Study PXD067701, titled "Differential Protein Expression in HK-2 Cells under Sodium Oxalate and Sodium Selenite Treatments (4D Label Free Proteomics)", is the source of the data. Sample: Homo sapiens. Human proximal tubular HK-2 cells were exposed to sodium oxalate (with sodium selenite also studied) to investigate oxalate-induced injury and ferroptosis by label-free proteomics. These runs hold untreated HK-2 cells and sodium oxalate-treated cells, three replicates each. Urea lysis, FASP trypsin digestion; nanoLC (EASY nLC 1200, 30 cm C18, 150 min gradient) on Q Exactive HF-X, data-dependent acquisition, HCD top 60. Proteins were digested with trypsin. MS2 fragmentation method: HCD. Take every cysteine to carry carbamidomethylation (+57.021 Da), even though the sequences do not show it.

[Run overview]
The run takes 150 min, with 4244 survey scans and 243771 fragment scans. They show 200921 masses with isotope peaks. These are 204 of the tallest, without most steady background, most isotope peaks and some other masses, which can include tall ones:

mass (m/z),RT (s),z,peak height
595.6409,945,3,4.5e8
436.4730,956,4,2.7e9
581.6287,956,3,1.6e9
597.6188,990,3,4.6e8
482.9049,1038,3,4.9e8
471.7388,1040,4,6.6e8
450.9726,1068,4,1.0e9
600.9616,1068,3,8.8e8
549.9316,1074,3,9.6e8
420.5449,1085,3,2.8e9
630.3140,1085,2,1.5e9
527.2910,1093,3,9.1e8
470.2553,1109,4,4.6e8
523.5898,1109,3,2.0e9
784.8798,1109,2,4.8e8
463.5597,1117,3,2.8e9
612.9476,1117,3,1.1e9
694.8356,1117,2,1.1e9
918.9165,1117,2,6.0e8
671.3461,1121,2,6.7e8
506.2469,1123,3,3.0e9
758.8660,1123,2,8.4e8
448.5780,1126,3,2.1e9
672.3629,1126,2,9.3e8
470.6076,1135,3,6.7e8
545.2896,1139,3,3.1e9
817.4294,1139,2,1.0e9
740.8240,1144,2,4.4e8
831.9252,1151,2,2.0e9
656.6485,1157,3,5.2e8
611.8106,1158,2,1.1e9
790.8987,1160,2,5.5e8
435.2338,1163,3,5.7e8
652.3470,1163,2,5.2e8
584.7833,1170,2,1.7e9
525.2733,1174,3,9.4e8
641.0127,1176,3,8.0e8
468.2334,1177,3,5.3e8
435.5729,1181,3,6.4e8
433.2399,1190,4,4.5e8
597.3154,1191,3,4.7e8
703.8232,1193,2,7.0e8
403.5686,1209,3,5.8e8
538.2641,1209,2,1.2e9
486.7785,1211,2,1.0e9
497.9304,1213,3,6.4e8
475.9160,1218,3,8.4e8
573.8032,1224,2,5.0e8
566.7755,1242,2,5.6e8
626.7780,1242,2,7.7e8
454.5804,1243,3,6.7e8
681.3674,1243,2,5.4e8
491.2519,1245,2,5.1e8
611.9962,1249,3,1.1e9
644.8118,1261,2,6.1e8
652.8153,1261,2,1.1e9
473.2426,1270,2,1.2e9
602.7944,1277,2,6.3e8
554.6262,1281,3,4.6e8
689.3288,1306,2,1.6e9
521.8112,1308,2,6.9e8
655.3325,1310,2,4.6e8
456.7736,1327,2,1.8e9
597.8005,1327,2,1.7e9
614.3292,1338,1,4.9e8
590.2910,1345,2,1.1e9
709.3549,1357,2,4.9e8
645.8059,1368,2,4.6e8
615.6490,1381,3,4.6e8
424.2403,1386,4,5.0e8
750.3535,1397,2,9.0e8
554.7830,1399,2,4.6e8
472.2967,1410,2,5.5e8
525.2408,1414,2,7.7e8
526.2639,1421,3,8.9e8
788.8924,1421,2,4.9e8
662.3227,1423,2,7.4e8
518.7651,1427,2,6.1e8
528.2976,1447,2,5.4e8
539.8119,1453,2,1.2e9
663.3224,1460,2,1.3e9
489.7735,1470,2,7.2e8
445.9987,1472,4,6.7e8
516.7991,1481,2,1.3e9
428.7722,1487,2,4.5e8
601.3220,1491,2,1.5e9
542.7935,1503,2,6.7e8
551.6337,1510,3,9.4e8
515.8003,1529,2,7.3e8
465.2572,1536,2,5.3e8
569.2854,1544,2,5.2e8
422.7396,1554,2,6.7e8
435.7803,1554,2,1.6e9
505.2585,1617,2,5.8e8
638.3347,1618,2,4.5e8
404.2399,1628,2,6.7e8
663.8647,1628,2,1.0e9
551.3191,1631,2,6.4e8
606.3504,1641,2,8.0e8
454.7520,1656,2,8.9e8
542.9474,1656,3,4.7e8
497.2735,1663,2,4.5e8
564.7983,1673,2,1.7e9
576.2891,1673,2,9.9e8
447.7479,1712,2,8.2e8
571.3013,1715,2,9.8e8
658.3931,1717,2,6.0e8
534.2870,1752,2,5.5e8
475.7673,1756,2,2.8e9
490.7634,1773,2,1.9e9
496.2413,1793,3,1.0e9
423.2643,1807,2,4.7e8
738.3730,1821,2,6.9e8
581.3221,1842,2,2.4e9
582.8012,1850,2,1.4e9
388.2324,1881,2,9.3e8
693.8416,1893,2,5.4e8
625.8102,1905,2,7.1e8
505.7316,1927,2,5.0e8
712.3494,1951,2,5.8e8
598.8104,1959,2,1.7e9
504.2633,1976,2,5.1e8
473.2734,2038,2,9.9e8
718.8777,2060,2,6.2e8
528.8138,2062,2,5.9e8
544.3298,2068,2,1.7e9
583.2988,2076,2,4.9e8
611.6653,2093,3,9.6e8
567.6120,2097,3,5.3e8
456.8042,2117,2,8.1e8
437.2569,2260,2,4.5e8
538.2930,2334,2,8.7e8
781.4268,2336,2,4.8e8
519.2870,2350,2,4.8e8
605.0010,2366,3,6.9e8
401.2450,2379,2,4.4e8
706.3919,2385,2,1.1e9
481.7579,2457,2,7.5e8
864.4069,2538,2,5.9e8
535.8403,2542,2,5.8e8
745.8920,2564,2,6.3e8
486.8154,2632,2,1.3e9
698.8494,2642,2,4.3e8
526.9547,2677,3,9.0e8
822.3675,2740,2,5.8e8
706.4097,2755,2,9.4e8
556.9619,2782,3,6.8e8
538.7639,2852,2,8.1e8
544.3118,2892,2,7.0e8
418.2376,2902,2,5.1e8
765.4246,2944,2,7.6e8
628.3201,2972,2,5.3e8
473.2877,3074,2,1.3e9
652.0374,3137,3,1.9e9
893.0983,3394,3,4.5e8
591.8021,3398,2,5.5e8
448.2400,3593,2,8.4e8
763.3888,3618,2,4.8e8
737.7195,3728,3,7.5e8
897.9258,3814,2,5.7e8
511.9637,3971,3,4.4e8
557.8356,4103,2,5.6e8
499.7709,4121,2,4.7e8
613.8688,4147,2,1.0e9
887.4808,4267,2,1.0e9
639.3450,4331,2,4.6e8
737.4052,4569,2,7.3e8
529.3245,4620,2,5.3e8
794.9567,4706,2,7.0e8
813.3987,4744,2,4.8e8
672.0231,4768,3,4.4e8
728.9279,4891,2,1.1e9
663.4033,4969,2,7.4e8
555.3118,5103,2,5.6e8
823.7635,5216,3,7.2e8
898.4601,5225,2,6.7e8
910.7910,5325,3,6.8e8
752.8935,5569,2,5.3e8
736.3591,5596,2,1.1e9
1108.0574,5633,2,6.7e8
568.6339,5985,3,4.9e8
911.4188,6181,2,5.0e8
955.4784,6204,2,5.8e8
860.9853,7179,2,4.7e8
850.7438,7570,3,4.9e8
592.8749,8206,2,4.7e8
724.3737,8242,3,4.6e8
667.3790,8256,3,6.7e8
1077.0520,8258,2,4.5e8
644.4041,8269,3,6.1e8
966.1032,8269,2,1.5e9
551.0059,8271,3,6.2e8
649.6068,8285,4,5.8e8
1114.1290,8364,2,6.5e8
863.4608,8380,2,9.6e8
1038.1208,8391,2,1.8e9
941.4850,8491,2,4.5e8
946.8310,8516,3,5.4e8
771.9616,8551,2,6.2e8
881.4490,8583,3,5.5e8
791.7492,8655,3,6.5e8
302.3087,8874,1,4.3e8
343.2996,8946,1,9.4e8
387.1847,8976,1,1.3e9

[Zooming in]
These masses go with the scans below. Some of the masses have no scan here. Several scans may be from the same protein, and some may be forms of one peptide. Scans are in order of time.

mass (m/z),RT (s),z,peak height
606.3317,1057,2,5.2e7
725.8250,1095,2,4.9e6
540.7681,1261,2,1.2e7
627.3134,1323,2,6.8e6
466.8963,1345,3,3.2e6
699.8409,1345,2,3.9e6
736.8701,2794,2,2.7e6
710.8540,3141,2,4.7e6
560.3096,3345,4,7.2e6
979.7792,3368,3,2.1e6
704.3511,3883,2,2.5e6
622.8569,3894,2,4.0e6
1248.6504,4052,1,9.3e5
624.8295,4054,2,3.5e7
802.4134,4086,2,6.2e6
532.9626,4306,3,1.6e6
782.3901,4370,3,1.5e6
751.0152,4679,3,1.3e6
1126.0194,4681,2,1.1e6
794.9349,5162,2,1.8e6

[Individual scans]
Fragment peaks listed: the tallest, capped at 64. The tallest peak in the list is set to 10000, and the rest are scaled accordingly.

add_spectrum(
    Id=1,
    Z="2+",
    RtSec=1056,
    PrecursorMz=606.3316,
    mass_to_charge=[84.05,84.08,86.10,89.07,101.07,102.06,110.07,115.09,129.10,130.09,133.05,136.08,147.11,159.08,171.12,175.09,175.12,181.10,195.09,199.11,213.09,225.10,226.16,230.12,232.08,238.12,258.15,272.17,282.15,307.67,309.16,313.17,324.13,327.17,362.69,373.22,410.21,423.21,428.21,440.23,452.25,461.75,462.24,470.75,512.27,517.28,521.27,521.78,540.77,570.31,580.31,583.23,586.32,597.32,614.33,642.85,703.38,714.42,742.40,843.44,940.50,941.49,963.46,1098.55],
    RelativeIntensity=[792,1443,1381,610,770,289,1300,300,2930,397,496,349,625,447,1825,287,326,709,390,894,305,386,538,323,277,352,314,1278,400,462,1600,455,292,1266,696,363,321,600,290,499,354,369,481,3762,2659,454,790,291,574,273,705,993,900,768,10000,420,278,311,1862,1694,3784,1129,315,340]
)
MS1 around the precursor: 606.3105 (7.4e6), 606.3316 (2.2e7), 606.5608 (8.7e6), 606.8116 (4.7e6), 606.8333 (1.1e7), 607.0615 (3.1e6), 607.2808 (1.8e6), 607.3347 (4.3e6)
Explained peaks: 175.12 = y(1) +R, 373.22 = y(3) +TP, 517.28 = y(5) +GS, 614.33 = y(6) +P, 307.67 = y(6)^2+, 742.40 = y(7) +Q, 843.44 = y(8) +T, 940.50 = y(9) +P, 470.75 = y(9)^2+, 521.27 = y(10)^2+ +T, 171.12 = b(2) +LG, 362.69 = y(7)-H2O^2+, 461.75 = y(9)-H2O^2+, 462.24 = y(9)-NH3^2+, 512.27 = y(10)-H2O^2+, 452.25 = b(5)-H2O, 580.31 = b(6)-H2O, 597.32 = precursor-H2O^2+, 159.08 = int. GT, 181.10 = int. TP-H2O, 199.11 = int. TP, 230.12 = int. TQ, 309.16 = int. PTQ-H2O, 327.17 = int. PTQ, 84.05 = imm. Q-NH3, 86.10 = imm. L/I, 101.07 = imm. Q
Candidate: LGTPTQPGSTPR
Confidence: 99%
Source protein: Nucleoporin NUP35 (NUP35, Q8NFH5)

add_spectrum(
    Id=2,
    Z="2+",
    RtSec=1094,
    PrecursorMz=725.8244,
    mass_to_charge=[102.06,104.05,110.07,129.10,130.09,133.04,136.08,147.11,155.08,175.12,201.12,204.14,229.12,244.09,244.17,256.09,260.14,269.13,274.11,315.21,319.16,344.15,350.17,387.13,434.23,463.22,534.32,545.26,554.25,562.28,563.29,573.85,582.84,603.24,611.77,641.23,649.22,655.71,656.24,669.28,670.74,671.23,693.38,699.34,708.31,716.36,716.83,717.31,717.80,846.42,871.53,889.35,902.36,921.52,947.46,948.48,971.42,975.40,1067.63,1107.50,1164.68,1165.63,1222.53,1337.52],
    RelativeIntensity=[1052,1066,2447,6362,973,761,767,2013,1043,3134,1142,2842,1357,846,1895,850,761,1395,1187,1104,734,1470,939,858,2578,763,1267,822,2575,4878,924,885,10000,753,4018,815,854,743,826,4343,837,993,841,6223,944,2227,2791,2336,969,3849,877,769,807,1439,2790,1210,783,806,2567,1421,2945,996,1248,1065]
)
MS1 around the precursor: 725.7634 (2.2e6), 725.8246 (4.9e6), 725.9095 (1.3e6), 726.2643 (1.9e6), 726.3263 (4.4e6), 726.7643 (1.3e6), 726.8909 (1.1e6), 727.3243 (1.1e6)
Explained peaks: 175.12 = y(1) +R, 434.23 = y(3) +CV, 562.28 = y(4) +Q, 699.34 = y(5) +H, 350.17 = y(5)^2+, 846.42 = y(6) +F, 947.46 = y(7) +T, 1107.50 = y(8) +C, 554.25 = y(8)^2+, 1222.53 = y(9) +D, 611.77 = y(9)^2+, 669.28 = y(10)^2+ +D, 229.12 = b(2) +ID, 344.15 = b(3) +D, 889.35 = b(7), 545.26 = y(4)-NH3, 603.24 = y(9)-NH3^2+, 201.12 = a(2), 717.31 = precursor-NH3^2+, 110.07 = imm. H
Candidate: IDDCTFHQCVR
Confidence: 99%
Source protein: AP-2 complex subunit mu (AP2M1, Q96CW1)

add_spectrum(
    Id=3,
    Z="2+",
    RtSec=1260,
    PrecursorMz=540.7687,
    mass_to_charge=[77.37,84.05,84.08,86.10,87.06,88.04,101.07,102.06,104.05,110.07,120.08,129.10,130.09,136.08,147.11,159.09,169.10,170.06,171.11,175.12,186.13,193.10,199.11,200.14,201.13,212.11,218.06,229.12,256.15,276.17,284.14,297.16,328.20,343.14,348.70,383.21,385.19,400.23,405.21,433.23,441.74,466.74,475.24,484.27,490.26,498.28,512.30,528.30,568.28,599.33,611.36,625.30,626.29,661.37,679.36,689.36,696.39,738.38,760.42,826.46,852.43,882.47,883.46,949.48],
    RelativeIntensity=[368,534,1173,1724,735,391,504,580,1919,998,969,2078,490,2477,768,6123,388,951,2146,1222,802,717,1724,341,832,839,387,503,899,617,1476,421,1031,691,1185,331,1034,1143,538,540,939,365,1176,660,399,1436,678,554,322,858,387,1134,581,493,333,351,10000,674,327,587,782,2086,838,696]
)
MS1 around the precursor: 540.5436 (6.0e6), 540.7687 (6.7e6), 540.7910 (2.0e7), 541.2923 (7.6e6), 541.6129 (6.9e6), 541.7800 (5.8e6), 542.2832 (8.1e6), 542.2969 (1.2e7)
Explained peaks: 147.11 = y(1) +K, 405.21 = y(4) +GSN, 568.28 = y(5) +Y, 625.30 = y(6) +G, 738.38 = y(7) +I, 852.43 = y(8) +N, 949.48 = y(9) +P, 475.24 = y(9)^2+, 343.14 = b(3) +MPN, 129.10 = y(1)-H2O, 130.09 = y(1)-NH3, 466.74 = y(9)-NH3^2+, 84.08 = imm. K-NH3, 86.10 = imm. L/I, 87.06 = imm. N, 104.05 = imm. M, 136.08 = imm. Y
Candidate: MPNIGYGSNK
Confidence: 90%
Source protein: Large ribosomal subunit protein eL32 (RPL32, P62910)

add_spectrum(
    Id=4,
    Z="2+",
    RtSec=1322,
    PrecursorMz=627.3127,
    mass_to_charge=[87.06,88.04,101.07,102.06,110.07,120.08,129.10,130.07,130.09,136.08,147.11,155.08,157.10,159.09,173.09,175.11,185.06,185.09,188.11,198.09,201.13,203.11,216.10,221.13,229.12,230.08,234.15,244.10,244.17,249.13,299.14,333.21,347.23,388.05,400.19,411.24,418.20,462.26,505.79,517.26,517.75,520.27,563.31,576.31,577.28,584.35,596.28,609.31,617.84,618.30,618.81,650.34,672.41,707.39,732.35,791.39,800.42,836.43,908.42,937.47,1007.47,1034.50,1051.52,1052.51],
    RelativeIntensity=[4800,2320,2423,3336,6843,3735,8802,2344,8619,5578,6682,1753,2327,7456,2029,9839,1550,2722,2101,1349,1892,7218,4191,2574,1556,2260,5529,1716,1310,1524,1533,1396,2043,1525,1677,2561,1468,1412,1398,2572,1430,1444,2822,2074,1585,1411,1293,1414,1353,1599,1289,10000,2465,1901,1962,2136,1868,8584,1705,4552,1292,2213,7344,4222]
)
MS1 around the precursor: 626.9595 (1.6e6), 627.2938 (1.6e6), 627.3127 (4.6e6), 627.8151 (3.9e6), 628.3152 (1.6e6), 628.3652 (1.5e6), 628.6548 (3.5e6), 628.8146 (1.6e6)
Explained peaks: 147.11 = y(1) +K, 234.15 = y(2) +S, 347.23 = y(3) +L, 563.31 = y(5) +SE, 650.34 = y(6) +S, 836.43 = y(7) +W, 937.47 = y(8) +T, 1051.52 = y(9) +N, 203.11 = b(2) +TT, 418.20 = b(4) +NT, 129.10 = y(1)-H2O, 130.09 = y(1)-NH3, 1034.50 = y(9)-NH3, 517.26 = y(9)-H2O^2+, 517.75 = y(9)-NH3^2+, 185.09 = b(2)-H2O, 299.14 = b(3)-H2O, 175.11 = a(2), 188.11 = int. TN-CO, 198.09 = int. TN-H2O, 201.13 = int. LS, 216.10 = int. TN, 87.06 = imm. N, 102.06 = imm. E, 159.09 = imm. W
Candidate: TTNTWSSELSK
Confidence: 99%
Source protein: UDP-glucose 6-dehydrogenase (UGDH, O60701)

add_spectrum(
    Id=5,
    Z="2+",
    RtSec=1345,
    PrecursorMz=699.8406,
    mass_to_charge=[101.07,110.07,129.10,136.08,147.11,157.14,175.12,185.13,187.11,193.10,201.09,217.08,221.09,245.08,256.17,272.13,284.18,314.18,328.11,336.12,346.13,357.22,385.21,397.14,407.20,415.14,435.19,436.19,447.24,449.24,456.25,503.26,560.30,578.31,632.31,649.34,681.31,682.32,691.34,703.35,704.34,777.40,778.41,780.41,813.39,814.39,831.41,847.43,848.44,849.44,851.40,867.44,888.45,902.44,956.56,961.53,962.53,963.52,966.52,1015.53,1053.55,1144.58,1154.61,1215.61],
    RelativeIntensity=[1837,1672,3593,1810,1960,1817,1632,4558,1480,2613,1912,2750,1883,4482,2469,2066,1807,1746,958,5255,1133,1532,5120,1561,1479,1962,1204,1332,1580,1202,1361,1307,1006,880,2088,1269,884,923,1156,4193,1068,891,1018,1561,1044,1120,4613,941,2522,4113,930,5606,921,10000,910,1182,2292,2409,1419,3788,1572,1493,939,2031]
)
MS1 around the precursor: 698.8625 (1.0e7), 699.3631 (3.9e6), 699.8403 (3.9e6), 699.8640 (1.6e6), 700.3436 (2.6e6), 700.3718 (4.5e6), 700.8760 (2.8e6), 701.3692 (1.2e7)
Explained peaks: 147.11 = y(1) +K, 284.18 = y(2) +H, 447.24 = y(3) +Y, 780.41 = y(6) +GYI, 867.44 = y(7) +S, 966.52 = y(8) +V, 1053.55 = y(9) +S, 1154.61 = y(10) +T, 245.08 = b(2) +DE, 346.13 = b(3) +T, 129.10 = y(1)-H2O, 849.44 = y(7)-H2O, 328.11 = b(3)-H2O, 217.08 = a(2), 407.20 = int. VSGY, 110.07 = imm. H, 136.08 = imm. Y
Candidate: DETSVSGYIYHK
Confidence: 99%
Source protein: Regulator of nonsense transcripts 1 (UPF1, Q92900)

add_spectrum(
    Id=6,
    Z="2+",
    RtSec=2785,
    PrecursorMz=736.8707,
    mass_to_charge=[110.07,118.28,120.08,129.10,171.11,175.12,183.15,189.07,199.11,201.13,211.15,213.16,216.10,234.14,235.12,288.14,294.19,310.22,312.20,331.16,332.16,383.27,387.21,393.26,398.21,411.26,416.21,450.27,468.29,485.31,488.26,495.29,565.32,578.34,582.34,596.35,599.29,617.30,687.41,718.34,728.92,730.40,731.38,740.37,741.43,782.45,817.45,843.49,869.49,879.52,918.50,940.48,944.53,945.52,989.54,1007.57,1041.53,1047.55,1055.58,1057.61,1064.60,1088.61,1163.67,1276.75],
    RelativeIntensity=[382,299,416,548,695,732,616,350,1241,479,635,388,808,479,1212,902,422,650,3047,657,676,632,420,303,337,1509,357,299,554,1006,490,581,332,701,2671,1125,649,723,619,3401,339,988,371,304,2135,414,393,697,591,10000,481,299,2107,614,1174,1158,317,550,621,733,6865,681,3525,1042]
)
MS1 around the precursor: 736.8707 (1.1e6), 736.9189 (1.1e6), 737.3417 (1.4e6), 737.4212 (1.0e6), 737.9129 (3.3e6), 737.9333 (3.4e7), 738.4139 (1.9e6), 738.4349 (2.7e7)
Explained peaks: 175.12 = y(1) +R, 741.43 = y(6), 869.49 = y(7) +Q, 1055.58 = y(8) +W
Candidate: DSSQWQPLIQDR
Confidence: 45%
Runners-up: something else, probability 55%
Source protein: Regulator of nonsense transcripts 1 (UPF1, Q92900), if the peptide is right

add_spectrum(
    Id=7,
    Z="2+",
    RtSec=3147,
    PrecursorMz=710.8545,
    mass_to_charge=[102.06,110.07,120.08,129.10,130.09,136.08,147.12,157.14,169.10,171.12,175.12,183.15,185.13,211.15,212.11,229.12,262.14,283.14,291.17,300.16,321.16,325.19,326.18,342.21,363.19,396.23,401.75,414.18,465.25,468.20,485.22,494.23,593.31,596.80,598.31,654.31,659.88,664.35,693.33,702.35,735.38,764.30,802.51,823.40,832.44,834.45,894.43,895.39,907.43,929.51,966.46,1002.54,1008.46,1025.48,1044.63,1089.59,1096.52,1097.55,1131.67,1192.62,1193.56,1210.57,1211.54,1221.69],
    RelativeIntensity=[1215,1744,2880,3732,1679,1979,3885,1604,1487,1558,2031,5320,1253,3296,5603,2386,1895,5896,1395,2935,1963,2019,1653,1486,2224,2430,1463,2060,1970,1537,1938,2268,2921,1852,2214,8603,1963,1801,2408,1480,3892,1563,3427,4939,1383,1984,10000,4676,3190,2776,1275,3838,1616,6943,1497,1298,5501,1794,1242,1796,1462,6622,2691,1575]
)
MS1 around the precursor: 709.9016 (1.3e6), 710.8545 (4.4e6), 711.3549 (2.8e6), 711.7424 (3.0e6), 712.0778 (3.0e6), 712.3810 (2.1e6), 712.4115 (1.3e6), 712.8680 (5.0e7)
Explained peaks: 147.12 = y(1) +K, 262.14 = y(2) +D, 363.19 = y(3) +T, 494.23 = y(4) +M, 823.40 = y(7) +ISE, 894.43 = y(8) +A, 1025.48 = y(9) +M, 1096.52 = y(10) +A, 1210.57 = y(11) +N, 654.31 = y(12)^2+ +P, 211.15 = b(2) +LP, 325.19 = b(3) +N, 396.23 = b(4) +A, 598.31 = b(6) +MA, 129.10 = y(1)-H2O, 130.09 = y(1)-NH3, 1008.46 = y(9)-NH3, 183.15 = a(2), 702.35 = precursor-NH3^2+, 283.14 = int. PNA, 102.06 = imm. E
Candidate: LPNAMAISEMTDK
Confidence: 99%
Source protein: ADP-ribosylation factor 4 (ARF4, P18085)

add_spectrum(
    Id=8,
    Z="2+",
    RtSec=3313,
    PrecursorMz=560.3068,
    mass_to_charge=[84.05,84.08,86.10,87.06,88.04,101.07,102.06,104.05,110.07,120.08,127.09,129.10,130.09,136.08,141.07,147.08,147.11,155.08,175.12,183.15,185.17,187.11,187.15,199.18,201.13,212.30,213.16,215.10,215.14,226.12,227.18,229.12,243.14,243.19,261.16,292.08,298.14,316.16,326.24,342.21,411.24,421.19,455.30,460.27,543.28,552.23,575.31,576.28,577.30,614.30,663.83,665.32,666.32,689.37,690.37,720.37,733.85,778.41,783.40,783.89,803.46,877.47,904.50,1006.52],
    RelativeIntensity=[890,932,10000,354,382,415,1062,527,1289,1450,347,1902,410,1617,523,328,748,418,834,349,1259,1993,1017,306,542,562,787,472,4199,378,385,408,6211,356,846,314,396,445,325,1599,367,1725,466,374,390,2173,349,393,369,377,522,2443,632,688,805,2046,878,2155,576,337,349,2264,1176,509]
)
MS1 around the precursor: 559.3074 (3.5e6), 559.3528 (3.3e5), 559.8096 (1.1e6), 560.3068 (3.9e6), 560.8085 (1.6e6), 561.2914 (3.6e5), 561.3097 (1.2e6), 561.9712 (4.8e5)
Explained peaks: 147.11 = y(1) +K, 261.16 = y(2) +N, 421.19 = y(3) +C, 552.23 = y(4) +M, 665.32 = y(5) +L, 778.41 = y(6) +L, 877.47 = y(7) +V, 1006.52 = y(8) +E, 243.14 = b(2) +LE, 342.21 = b(3) +V, 455.30 = b(4) +L, 129.10 = y(1)-H2O, 130.09 = y(1)-NH3, 215.14 = a(2), 185.17 = int. VL-CO, 199.18 = int. LL-CO, 201.13 = int. EV-CO, 213.16 = int. VL, 227.18 = int. LL, 229.12 = int. EV, 292.08 = int. MC, 84.05 = imm. E-H2O, 84.08 = imm. K-NH3, 86.10 = imm. L/I, 87.06 = imm. N, 102.06 = imm. E, 104.05 = imm. M
Candidate: LEVLLMCNK
Confidence: 99%
Source protein: Large ribosomal subunit protein eL32 (RPL32, P62910)

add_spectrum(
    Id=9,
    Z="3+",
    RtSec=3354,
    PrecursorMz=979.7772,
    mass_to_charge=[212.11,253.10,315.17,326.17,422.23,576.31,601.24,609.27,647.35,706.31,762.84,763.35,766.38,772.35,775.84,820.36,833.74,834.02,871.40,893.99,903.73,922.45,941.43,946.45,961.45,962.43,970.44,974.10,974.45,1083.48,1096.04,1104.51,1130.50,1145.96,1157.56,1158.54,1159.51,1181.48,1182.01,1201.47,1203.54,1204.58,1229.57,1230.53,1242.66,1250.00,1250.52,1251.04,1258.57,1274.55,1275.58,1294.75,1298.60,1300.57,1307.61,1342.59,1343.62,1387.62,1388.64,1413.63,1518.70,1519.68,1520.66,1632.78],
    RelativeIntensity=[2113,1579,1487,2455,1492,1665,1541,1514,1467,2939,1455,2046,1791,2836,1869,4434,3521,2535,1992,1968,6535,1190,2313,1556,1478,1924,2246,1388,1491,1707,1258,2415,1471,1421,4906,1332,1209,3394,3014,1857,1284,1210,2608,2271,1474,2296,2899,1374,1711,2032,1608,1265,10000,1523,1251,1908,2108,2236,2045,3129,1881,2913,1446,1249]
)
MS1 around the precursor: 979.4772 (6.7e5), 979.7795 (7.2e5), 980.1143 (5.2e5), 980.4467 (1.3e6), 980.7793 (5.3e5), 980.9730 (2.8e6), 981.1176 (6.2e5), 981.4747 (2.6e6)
Explained peaks: 609.27 = y(5), 871.40 = y(7) +VY, 1130.50 = y(9) +CV, 1298.60 = y(11) +PA, 1413.63 = y(12) +D, 775.84 = y(13)^2+ +H, 1145.96 = y(19)^2+, 1181.48 = y(20)^2+ +A, 1250.00 = y(21)^2+ +H, 903.73 = y(23)^3+ +PI, 941.43 = y(24)^3+ +L, 326.17 = b(3) +DLP, 576.31 = b(5) +IH, 647.35 = b(6) +A, 1274.55 = b(11), 1387.62 = b(12) +I, 762.84 = b(13)^2+ +H, 820.36 = b(14)^2+ +D, 1083.48 = b(19)^2+, 315.17 = b(6)-H2O^2+, 974.10 = precursor-NH3^3+, 763.35 = b(13)^2+ 13C
Candidate: DLPIHACSYCGIHDPACVVYCNTSK
Confidence: 99%
Source protein: Regulator of nonsense transcripts 1 (UPF1, Q92900)

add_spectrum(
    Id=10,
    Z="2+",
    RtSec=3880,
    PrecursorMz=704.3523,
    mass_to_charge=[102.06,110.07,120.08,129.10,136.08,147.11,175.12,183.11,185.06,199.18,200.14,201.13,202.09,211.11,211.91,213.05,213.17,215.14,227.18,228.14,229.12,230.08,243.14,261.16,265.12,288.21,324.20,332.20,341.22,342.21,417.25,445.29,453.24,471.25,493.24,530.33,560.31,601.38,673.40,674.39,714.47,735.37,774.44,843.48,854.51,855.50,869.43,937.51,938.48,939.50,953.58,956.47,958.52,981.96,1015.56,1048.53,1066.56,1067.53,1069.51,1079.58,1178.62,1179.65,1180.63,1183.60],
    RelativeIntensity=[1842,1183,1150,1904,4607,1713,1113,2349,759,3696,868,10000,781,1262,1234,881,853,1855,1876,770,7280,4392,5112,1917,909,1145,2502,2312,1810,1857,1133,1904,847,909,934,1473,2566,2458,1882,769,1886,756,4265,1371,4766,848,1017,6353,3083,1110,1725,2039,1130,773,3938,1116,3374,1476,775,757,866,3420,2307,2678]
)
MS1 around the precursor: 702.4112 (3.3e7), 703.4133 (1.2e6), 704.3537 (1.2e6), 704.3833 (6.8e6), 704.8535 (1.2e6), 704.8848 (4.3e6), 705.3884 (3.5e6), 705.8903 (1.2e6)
Explained peaks: 175.12 = y(1) +R, 288.21 = y(2) +L, 417.25 = y(3) +E, 530.33 = y(4) +I, 601.38 = y(5) +A, 714.47 = y(6) +I, 843.48 = y(7) +E, 958.52 = y(8) +D, 1015.56 = y(9) +G, 1178.62 = y(10) +Y, 230.08 = b(2) +DN, 471.25 = y(8)-NH3^2+, 213.05 = b(2)-NH3, 202.09 = a(2), 102.06 = imm. E, 136.08 = imm. Y
Candidate: DNYGDEIAIELR
Confidence: 90%
Source protein: Regulator of nonsense transcripts 1 (UPF1, Q92900)

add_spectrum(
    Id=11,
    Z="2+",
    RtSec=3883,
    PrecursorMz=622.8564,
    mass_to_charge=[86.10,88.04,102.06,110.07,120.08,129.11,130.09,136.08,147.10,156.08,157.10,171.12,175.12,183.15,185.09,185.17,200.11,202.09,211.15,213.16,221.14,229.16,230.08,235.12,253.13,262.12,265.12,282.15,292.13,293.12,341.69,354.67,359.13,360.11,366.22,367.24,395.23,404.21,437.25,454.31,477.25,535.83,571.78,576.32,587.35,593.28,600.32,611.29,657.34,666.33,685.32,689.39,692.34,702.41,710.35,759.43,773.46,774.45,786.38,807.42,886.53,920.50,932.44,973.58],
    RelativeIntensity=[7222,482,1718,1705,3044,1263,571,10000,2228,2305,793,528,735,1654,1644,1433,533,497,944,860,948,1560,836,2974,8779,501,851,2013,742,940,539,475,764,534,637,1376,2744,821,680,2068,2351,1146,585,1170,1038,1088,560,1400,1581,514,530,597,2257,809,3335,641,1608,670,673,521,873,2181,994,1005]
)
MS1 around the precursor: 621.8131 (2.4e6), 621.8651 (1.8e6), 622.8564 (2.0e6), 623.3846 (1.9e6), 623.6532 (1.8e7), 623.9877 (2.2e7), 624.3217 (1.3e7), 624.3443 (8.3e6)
Explained peaks: 454.31 = y(4), 702.41 = y(6) +FT, 773.46 = y(7) +A, 886.53 = y(8) +L, 973.58 = y(9) +S, 130.09 = y(1)-NH3, 86.10 = imm. L/I, 120.08 = imm. F
Candidate: SSPSLAFTPPIK
Confidence: 75%
Runners-up: something else, probability 25%
Source protein: Nucleoporin NUP35 (NUP35, Q8NFH5), if the peptide is right

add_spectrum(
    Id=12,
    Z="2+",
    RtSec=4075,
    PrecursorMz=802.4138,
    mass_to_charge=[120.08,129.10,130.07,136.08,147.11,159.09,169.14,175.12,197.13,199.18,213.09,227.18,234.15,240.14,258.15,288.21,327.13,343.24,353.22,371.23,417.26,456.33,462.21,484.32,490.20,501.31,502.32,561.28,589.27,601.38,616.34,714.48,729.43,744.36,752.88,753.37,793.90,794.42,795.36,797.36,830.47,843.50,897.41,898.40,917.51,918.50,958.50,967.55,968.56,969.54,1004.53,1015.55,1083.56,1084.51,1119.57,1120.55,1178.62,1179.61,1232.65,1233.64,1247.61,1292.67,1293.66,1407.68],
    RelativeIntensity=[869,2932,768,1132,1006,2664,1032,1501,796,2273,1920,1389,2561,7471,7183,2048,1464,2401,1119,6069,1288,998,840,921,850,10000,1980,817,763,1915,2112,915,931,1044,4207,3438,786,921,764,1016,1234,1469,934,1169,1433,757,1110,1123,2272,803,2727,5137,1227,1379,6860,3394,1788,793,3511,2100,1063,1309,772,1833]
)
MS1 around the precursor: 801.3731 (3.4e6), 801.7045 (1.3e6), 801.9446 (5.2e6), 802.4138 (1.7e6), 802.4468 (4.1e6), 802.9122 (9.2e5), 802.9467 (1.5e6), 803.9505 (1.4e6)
Compared with scan 10, this peptide measures about 196.12 Da heavier. The peaks in common include scan 10's y(1), y(2), y(3), y(5), y(7), y(9) and y(10).
Explained peaks: 175.12 = y(1) +R, 288.21 = y(2) +L, 417.26 = y(3) +E, 601.38 = y(5) +AI, 843.50 = y(7) +EI, 1015.55 = y(9) +GD, 1178.62 = y(10) +Y, 1292.67 = y(11) +N, 1407.68 = y(12) +D, 752.88 = y(13)^2+ +P, 197.13 = b(2) +VP, 589.27 = b(5) +DNY, 744.36 = y(13)-NH3^2+, 169.14 = a(2), 793.90 = precursor-NH3^2+, 136.08 = imm. Y
Candidate: VPDNYGDEIAIELR
Confidence: 99%
Source protein: Regulator of nonsense transcripts 1 (UPF1, Q92900)

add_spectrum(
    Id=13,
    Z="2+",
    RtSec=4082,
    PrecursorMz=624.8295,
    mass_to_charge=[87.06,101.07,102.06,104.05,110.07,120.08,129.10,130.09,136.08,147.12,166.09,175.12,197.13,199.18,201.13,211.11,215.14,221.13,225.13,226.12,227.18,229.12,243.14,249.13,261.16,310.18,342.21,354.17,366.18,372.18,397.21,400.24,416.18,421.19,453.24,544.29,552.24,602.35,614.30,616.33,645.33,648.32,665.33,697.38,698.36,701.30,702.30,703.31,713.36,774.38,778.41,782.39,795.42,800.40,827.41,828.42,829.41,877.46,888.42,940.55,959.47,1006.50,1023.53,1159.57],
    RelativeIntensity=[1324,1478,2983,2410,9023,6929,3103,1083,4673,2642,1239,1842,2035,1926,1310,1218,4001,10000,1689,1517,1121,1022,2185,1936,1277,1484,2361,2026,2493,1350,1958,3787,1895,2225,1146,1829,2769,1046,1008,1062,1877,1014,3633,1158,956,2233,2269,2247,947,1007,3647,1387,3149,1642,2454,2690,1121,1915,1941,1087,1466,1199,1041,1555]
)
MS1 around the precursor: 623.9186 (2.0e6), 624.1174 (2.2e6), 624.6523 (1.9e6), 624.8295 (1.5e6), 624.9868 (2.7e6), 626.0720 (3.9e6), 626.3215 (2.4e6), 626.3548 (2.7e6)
Against scan 8, this peptide measures about 129.05 Da heavier. Recurring here: scan 8's y(1), y(2), y(3), y(4), y(5), y(6), y(7) and y(8). Shifted by that mass: that scan's b(2) to 372.18 (b(3) here).
Explained peaks: 147.12 = y(1) +K, 261.16 = y(2) +N, 421.19 = y(3) +C, 552.24 = y(4) +M, 665.33 = y(5) +L, 778.41 = y(6) +L, 877.46 = y(7) +V, 1006.50 = y(8) +E, 243.14 = b(2) +EL, 372.18 = b(3) +E, 129.10 = y(1)-H2O, 130.09 = y(1)-NH3, 225.13 = b(2)-H2O, 354.17 = b(3)-H2O, 453.24 = b(4)-H2O, 102.06 = a(1), 215.14 = a(2), 616.33 = precursor-NH3^2+, 342.21 = int. LEV, 87.06 = imm. N, 104.05 = imm. M
Candidate: ELEVLLMCNK
Confidence: 99%
Source protein: Large ribosomal subunit protein eL32 (RPL32, P62910)

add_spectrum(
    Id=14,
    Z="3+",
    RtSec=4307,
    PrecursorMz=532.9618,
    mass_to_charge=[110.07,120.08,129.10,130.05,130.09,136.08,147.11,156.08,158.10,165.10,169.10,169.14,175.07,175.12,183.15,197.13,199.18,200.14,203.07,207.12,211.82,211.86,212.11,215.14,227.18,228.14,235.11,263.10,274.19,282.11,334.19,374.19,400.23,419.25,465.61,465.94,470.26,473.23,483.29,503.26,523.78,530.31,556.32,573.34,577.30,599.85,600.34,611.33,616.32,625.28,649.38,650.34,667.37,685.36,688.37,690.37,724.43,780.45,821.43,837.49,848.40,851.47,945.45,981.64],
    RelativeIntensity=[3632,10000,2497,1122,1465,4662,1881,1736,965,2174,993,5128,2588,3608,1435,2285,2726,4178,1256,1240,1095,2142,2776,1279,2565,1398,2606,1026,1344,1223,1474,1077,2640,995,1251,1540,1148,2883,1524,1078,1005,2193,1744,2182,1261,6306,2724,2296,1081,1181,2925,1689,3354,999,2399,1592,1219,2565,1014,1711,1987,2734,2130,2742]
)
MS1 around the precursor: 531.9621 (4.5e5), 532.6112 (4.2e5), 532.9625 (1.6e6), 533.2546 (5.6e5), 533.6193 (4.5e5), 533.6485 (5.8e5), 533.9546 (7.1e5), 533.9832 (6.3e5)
Explained peaks: 175.12 = y(1) +R, 530.31 = y(4) +NQI, 667.37 = y(5) +H, 334.19 = y(5)^2+, 780.45 = y(6) +L, 556.32 = y(9)^2+ +FLA, 599.85 = y(10)^2+ +S, 649.38 = y(11)^2+ +V, 465.61 = y(12)^3+ +P, 203.07 = b(2) +DS, 158.10 = y(1)-NH3, 650.34 = y(5)-NH3, 282.11 = b(3)-H2O, 175.07 = a(2), 110.07 = imm. H, 120.08 = imm. F, 465.94 = y(12)^3+ 13C
Candidate: DSPVSFLALHNQIR
Confidence: 99%
Source protein: Regulator of nonsense transcripts 1 (UPF1, Q92900)

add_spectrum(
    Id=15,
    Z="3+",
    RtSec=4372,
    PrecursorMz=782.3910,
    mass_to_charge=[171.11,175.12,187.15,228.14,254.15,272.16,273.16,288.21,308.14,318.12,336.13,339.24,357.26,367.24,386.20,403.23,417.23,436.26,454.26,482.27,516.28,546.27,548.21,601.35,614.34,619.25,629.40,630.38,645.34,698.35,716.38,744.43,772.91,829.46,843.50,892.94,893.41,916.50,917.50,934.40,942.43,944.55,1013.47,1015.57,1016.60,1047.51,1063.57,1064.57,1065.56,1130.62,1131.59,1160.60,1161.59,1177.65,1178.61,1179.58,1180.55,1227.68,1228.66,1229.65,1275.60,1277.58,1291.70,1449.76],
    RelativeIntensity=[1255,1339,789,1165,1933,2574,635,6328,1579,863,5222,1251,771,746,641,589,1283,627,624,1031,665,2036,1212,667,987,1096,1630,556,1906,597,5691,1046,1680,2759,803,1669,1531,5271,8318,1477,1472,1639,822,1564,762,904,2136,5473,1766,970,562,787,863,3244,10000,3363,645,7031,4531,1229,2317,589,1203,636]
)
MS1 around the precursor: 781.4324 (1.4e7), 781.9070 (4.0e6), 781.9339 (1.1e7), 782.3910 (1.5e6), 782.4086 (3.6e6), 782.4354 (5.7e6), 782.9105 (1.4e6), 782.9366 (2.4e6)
Explained peaks: 175.12 = y(1) +R, 288.21 = y(2) +I, 942.43 = y(7), 1013.47 = y(8) +A, 171.11 = b(2) +IG
Candidate: IGAGYVGGPTCSVIAHMCPEIR
Confidence: 60%
Runners-up: something else, probability 40%
Source protein: UDP-glucose 6-dehydrogenase (UGDH, O60701), if the peptide is right

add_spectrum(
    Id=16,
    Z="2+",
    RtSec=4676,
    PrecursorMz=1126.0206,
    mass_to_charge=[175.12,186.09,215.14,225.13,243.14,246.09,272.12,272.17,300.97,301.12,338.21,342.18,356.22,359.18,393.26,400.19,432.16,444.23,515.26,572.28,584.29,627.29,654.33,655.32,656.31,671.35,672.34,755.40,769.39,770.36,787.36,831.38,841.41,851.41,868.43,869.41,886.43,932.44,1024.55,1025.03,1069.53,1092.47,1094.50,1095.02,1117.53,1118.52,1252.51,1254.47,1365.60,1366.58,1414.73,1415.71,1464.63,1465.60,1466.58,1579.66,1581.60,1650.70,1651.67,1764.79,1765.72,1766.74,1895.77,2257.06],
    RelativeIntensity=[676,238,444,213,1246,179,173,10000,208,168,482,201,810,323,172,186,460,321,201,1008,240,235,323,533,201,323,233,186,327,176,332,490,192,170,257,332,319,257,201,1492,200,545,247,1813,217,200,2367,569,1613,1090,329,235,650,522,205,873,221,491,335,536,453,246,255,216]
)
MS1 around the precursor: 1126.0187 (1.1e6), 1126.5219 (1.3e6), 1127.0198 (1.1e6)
Explained peaks: 175.12 = y(1) +R, 272.17 = y(2) +P, 444.23 = y(4) +GD, 515.26 = y(5) +A, 572.28 = y(6) +G, 671.35 = y(7) +V, 831.38 = y(8) +C, 932.44 = y(9) +T, 1092.47 = y(10) +C, 1252.51 = y(11) +C, 1365.60 = y(12) +I, 1464.63 = y(13) +V, 1579.66 = y(14) +D, 1650.70 = y(15) +A, 1764.79 = y(16) +N, 1895.77 = y(17) +M, 243.14 = b(2) +EL, 356.22 = b(3) +L, 672.34 = b(6) +MNA, 787.36 = b(7) +D, 886.43 = b(8) +V, 225.13 = b(2)-H2O, 338.21 = b(3)-H2O, 654.33 = b(6)-H2O, 655.32 = b(6)-NH3, 868.43 = b(8)-H2O, 869.41 = b(8)-NH3, 215.14 = a(2), 186.09 = int. NA, 246.09 = int. MN, 359.18 = int. LMN, 400.19 = int. NADV
Candidate: ELLMNADVICCTCVGAGDPR
Confidence: 99%
Source protein: Regulator of nonsense transcripts 1 (UPF1, Q92900)

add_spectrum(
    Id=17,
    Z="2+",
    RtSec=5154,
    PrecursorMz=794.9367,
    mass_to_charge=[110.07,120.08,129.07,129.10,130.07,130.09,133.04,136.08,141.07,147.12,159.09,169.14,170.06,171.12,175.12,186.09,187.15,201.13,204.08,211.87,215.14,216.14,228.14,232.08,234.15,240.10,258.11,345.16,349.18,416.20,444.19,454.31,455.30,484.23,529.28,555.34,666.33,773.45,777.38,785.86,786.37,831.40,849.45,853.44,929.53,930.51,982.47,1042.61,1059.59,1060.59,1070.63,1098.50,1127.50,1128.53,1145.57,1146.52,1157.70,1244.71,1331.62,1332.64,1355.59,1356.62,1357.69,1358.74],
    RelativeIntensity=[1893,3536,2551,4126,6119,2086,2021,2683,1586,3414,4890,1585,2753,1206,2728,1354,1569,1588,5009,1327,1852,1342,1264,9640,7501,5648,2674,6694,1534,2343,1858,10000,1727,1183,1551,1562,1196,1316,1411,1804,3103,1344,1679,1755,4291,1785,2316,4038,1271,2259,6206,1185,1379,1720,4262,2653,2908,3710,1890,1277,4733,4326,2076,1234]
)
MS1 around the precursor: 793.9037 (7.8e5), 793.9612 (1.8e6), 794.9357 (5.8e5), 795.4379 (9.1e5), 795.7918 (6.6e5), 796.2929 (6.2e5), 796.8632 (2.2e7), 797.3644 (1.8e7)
Explained peaks: 147.12 = y(1) +K, 454.31 = y(4) +PPI, 555.34 = y(5) +T, 773.45 = y(7) +AF, 1070.63 = y(10) +PSL, 1244.71 = y(12) +SS, 232.08 = b(2) +CA, 345.16 = b(3) +L, 129.10 = y(1)-H2O, 130.09 = y(1)-NH3, 133.04 = a(1), 204.08 = a(2), 120.08 = imm. F
Candidate: CALSSPSLAFTPPIK
Confidence: 99%
Source protein: Nucleoporin NUP35 (NUP35, Q8NFH5)

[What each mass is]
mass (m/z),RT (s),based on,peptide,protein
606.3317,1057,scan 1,LGTPTQPGSTPR,NUP35
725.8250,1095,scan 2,IDDCTFHQCVR,AP2M1
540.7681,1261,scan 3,MPNIGYGSNK,RPL32
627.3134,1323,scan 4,TTNTWSSELSK,UGDH
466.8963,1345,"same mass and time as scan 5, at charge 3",DETSVSGYIYHK,UPF1
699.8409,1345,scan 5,DETSVSGYIYHK,UPF1
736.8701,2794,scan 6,DSSQWQPLIQDR (only a guess),"UPF1, if the peptide is right"
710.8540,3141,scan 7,LPNAMAISEMTDK,ARF4
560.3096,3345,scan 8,LEVLLMCNK,RPL32
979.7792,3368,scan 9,DLPIHACSYCGIHDPACVVYCNTSK,UPF1
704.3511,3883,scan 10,DNYGDEIAIELR,UPF1
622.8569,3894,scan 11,SSPSLAFTPPIK (uncertain),"NUP35, if the peptide is right"
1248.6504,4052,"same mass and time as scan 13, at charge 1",ELEVLLMCNK,RPL32
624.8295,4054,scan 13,ELEVLLMCNK,RPL32
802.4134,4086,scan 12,VPDNYGDEIAIELR,UPF1
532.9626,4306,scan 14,DSPVSFLALHNQIR,UPF1
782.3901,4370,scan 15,IGAGYVGGPTCSVIAHMCPEIR (uncertain),"UGDH, if the peptide is right"
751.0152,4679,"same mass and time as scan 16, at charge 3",ELLMNADVICCTCVGAGDPR,UPF1
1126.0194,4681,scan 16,ELLMNADVICCTCVGAGDPR,UPF1
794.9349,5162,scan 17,CALSSPSLAFTPPIK,NUP35

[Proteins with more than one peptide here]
- Scans 1 and 17: 2 peptides of Nucleoporin NUP35 (NUP35, Q8NFH5). These scans cover residues 255-269 and 271-282 of its 326 residues. Scan 11 may belong here too.
- Scans 3, 8 and 13: 3 peptides of Large ribosomal subunit protein eL32 (RPL32, P62910). These scans cover residues 55-64 and 84-93 of its 135 residues.
- Scans 5, 9, 10, 12, 14 and 16: 6 peptides of Regulator of nonsense transcripts 1 (UPF1, Q92900). These scans cover residues 117-141, 394-407, 444-455, 564-577 and 616-635 of its 1129 residues. Scan 6 may belong here too.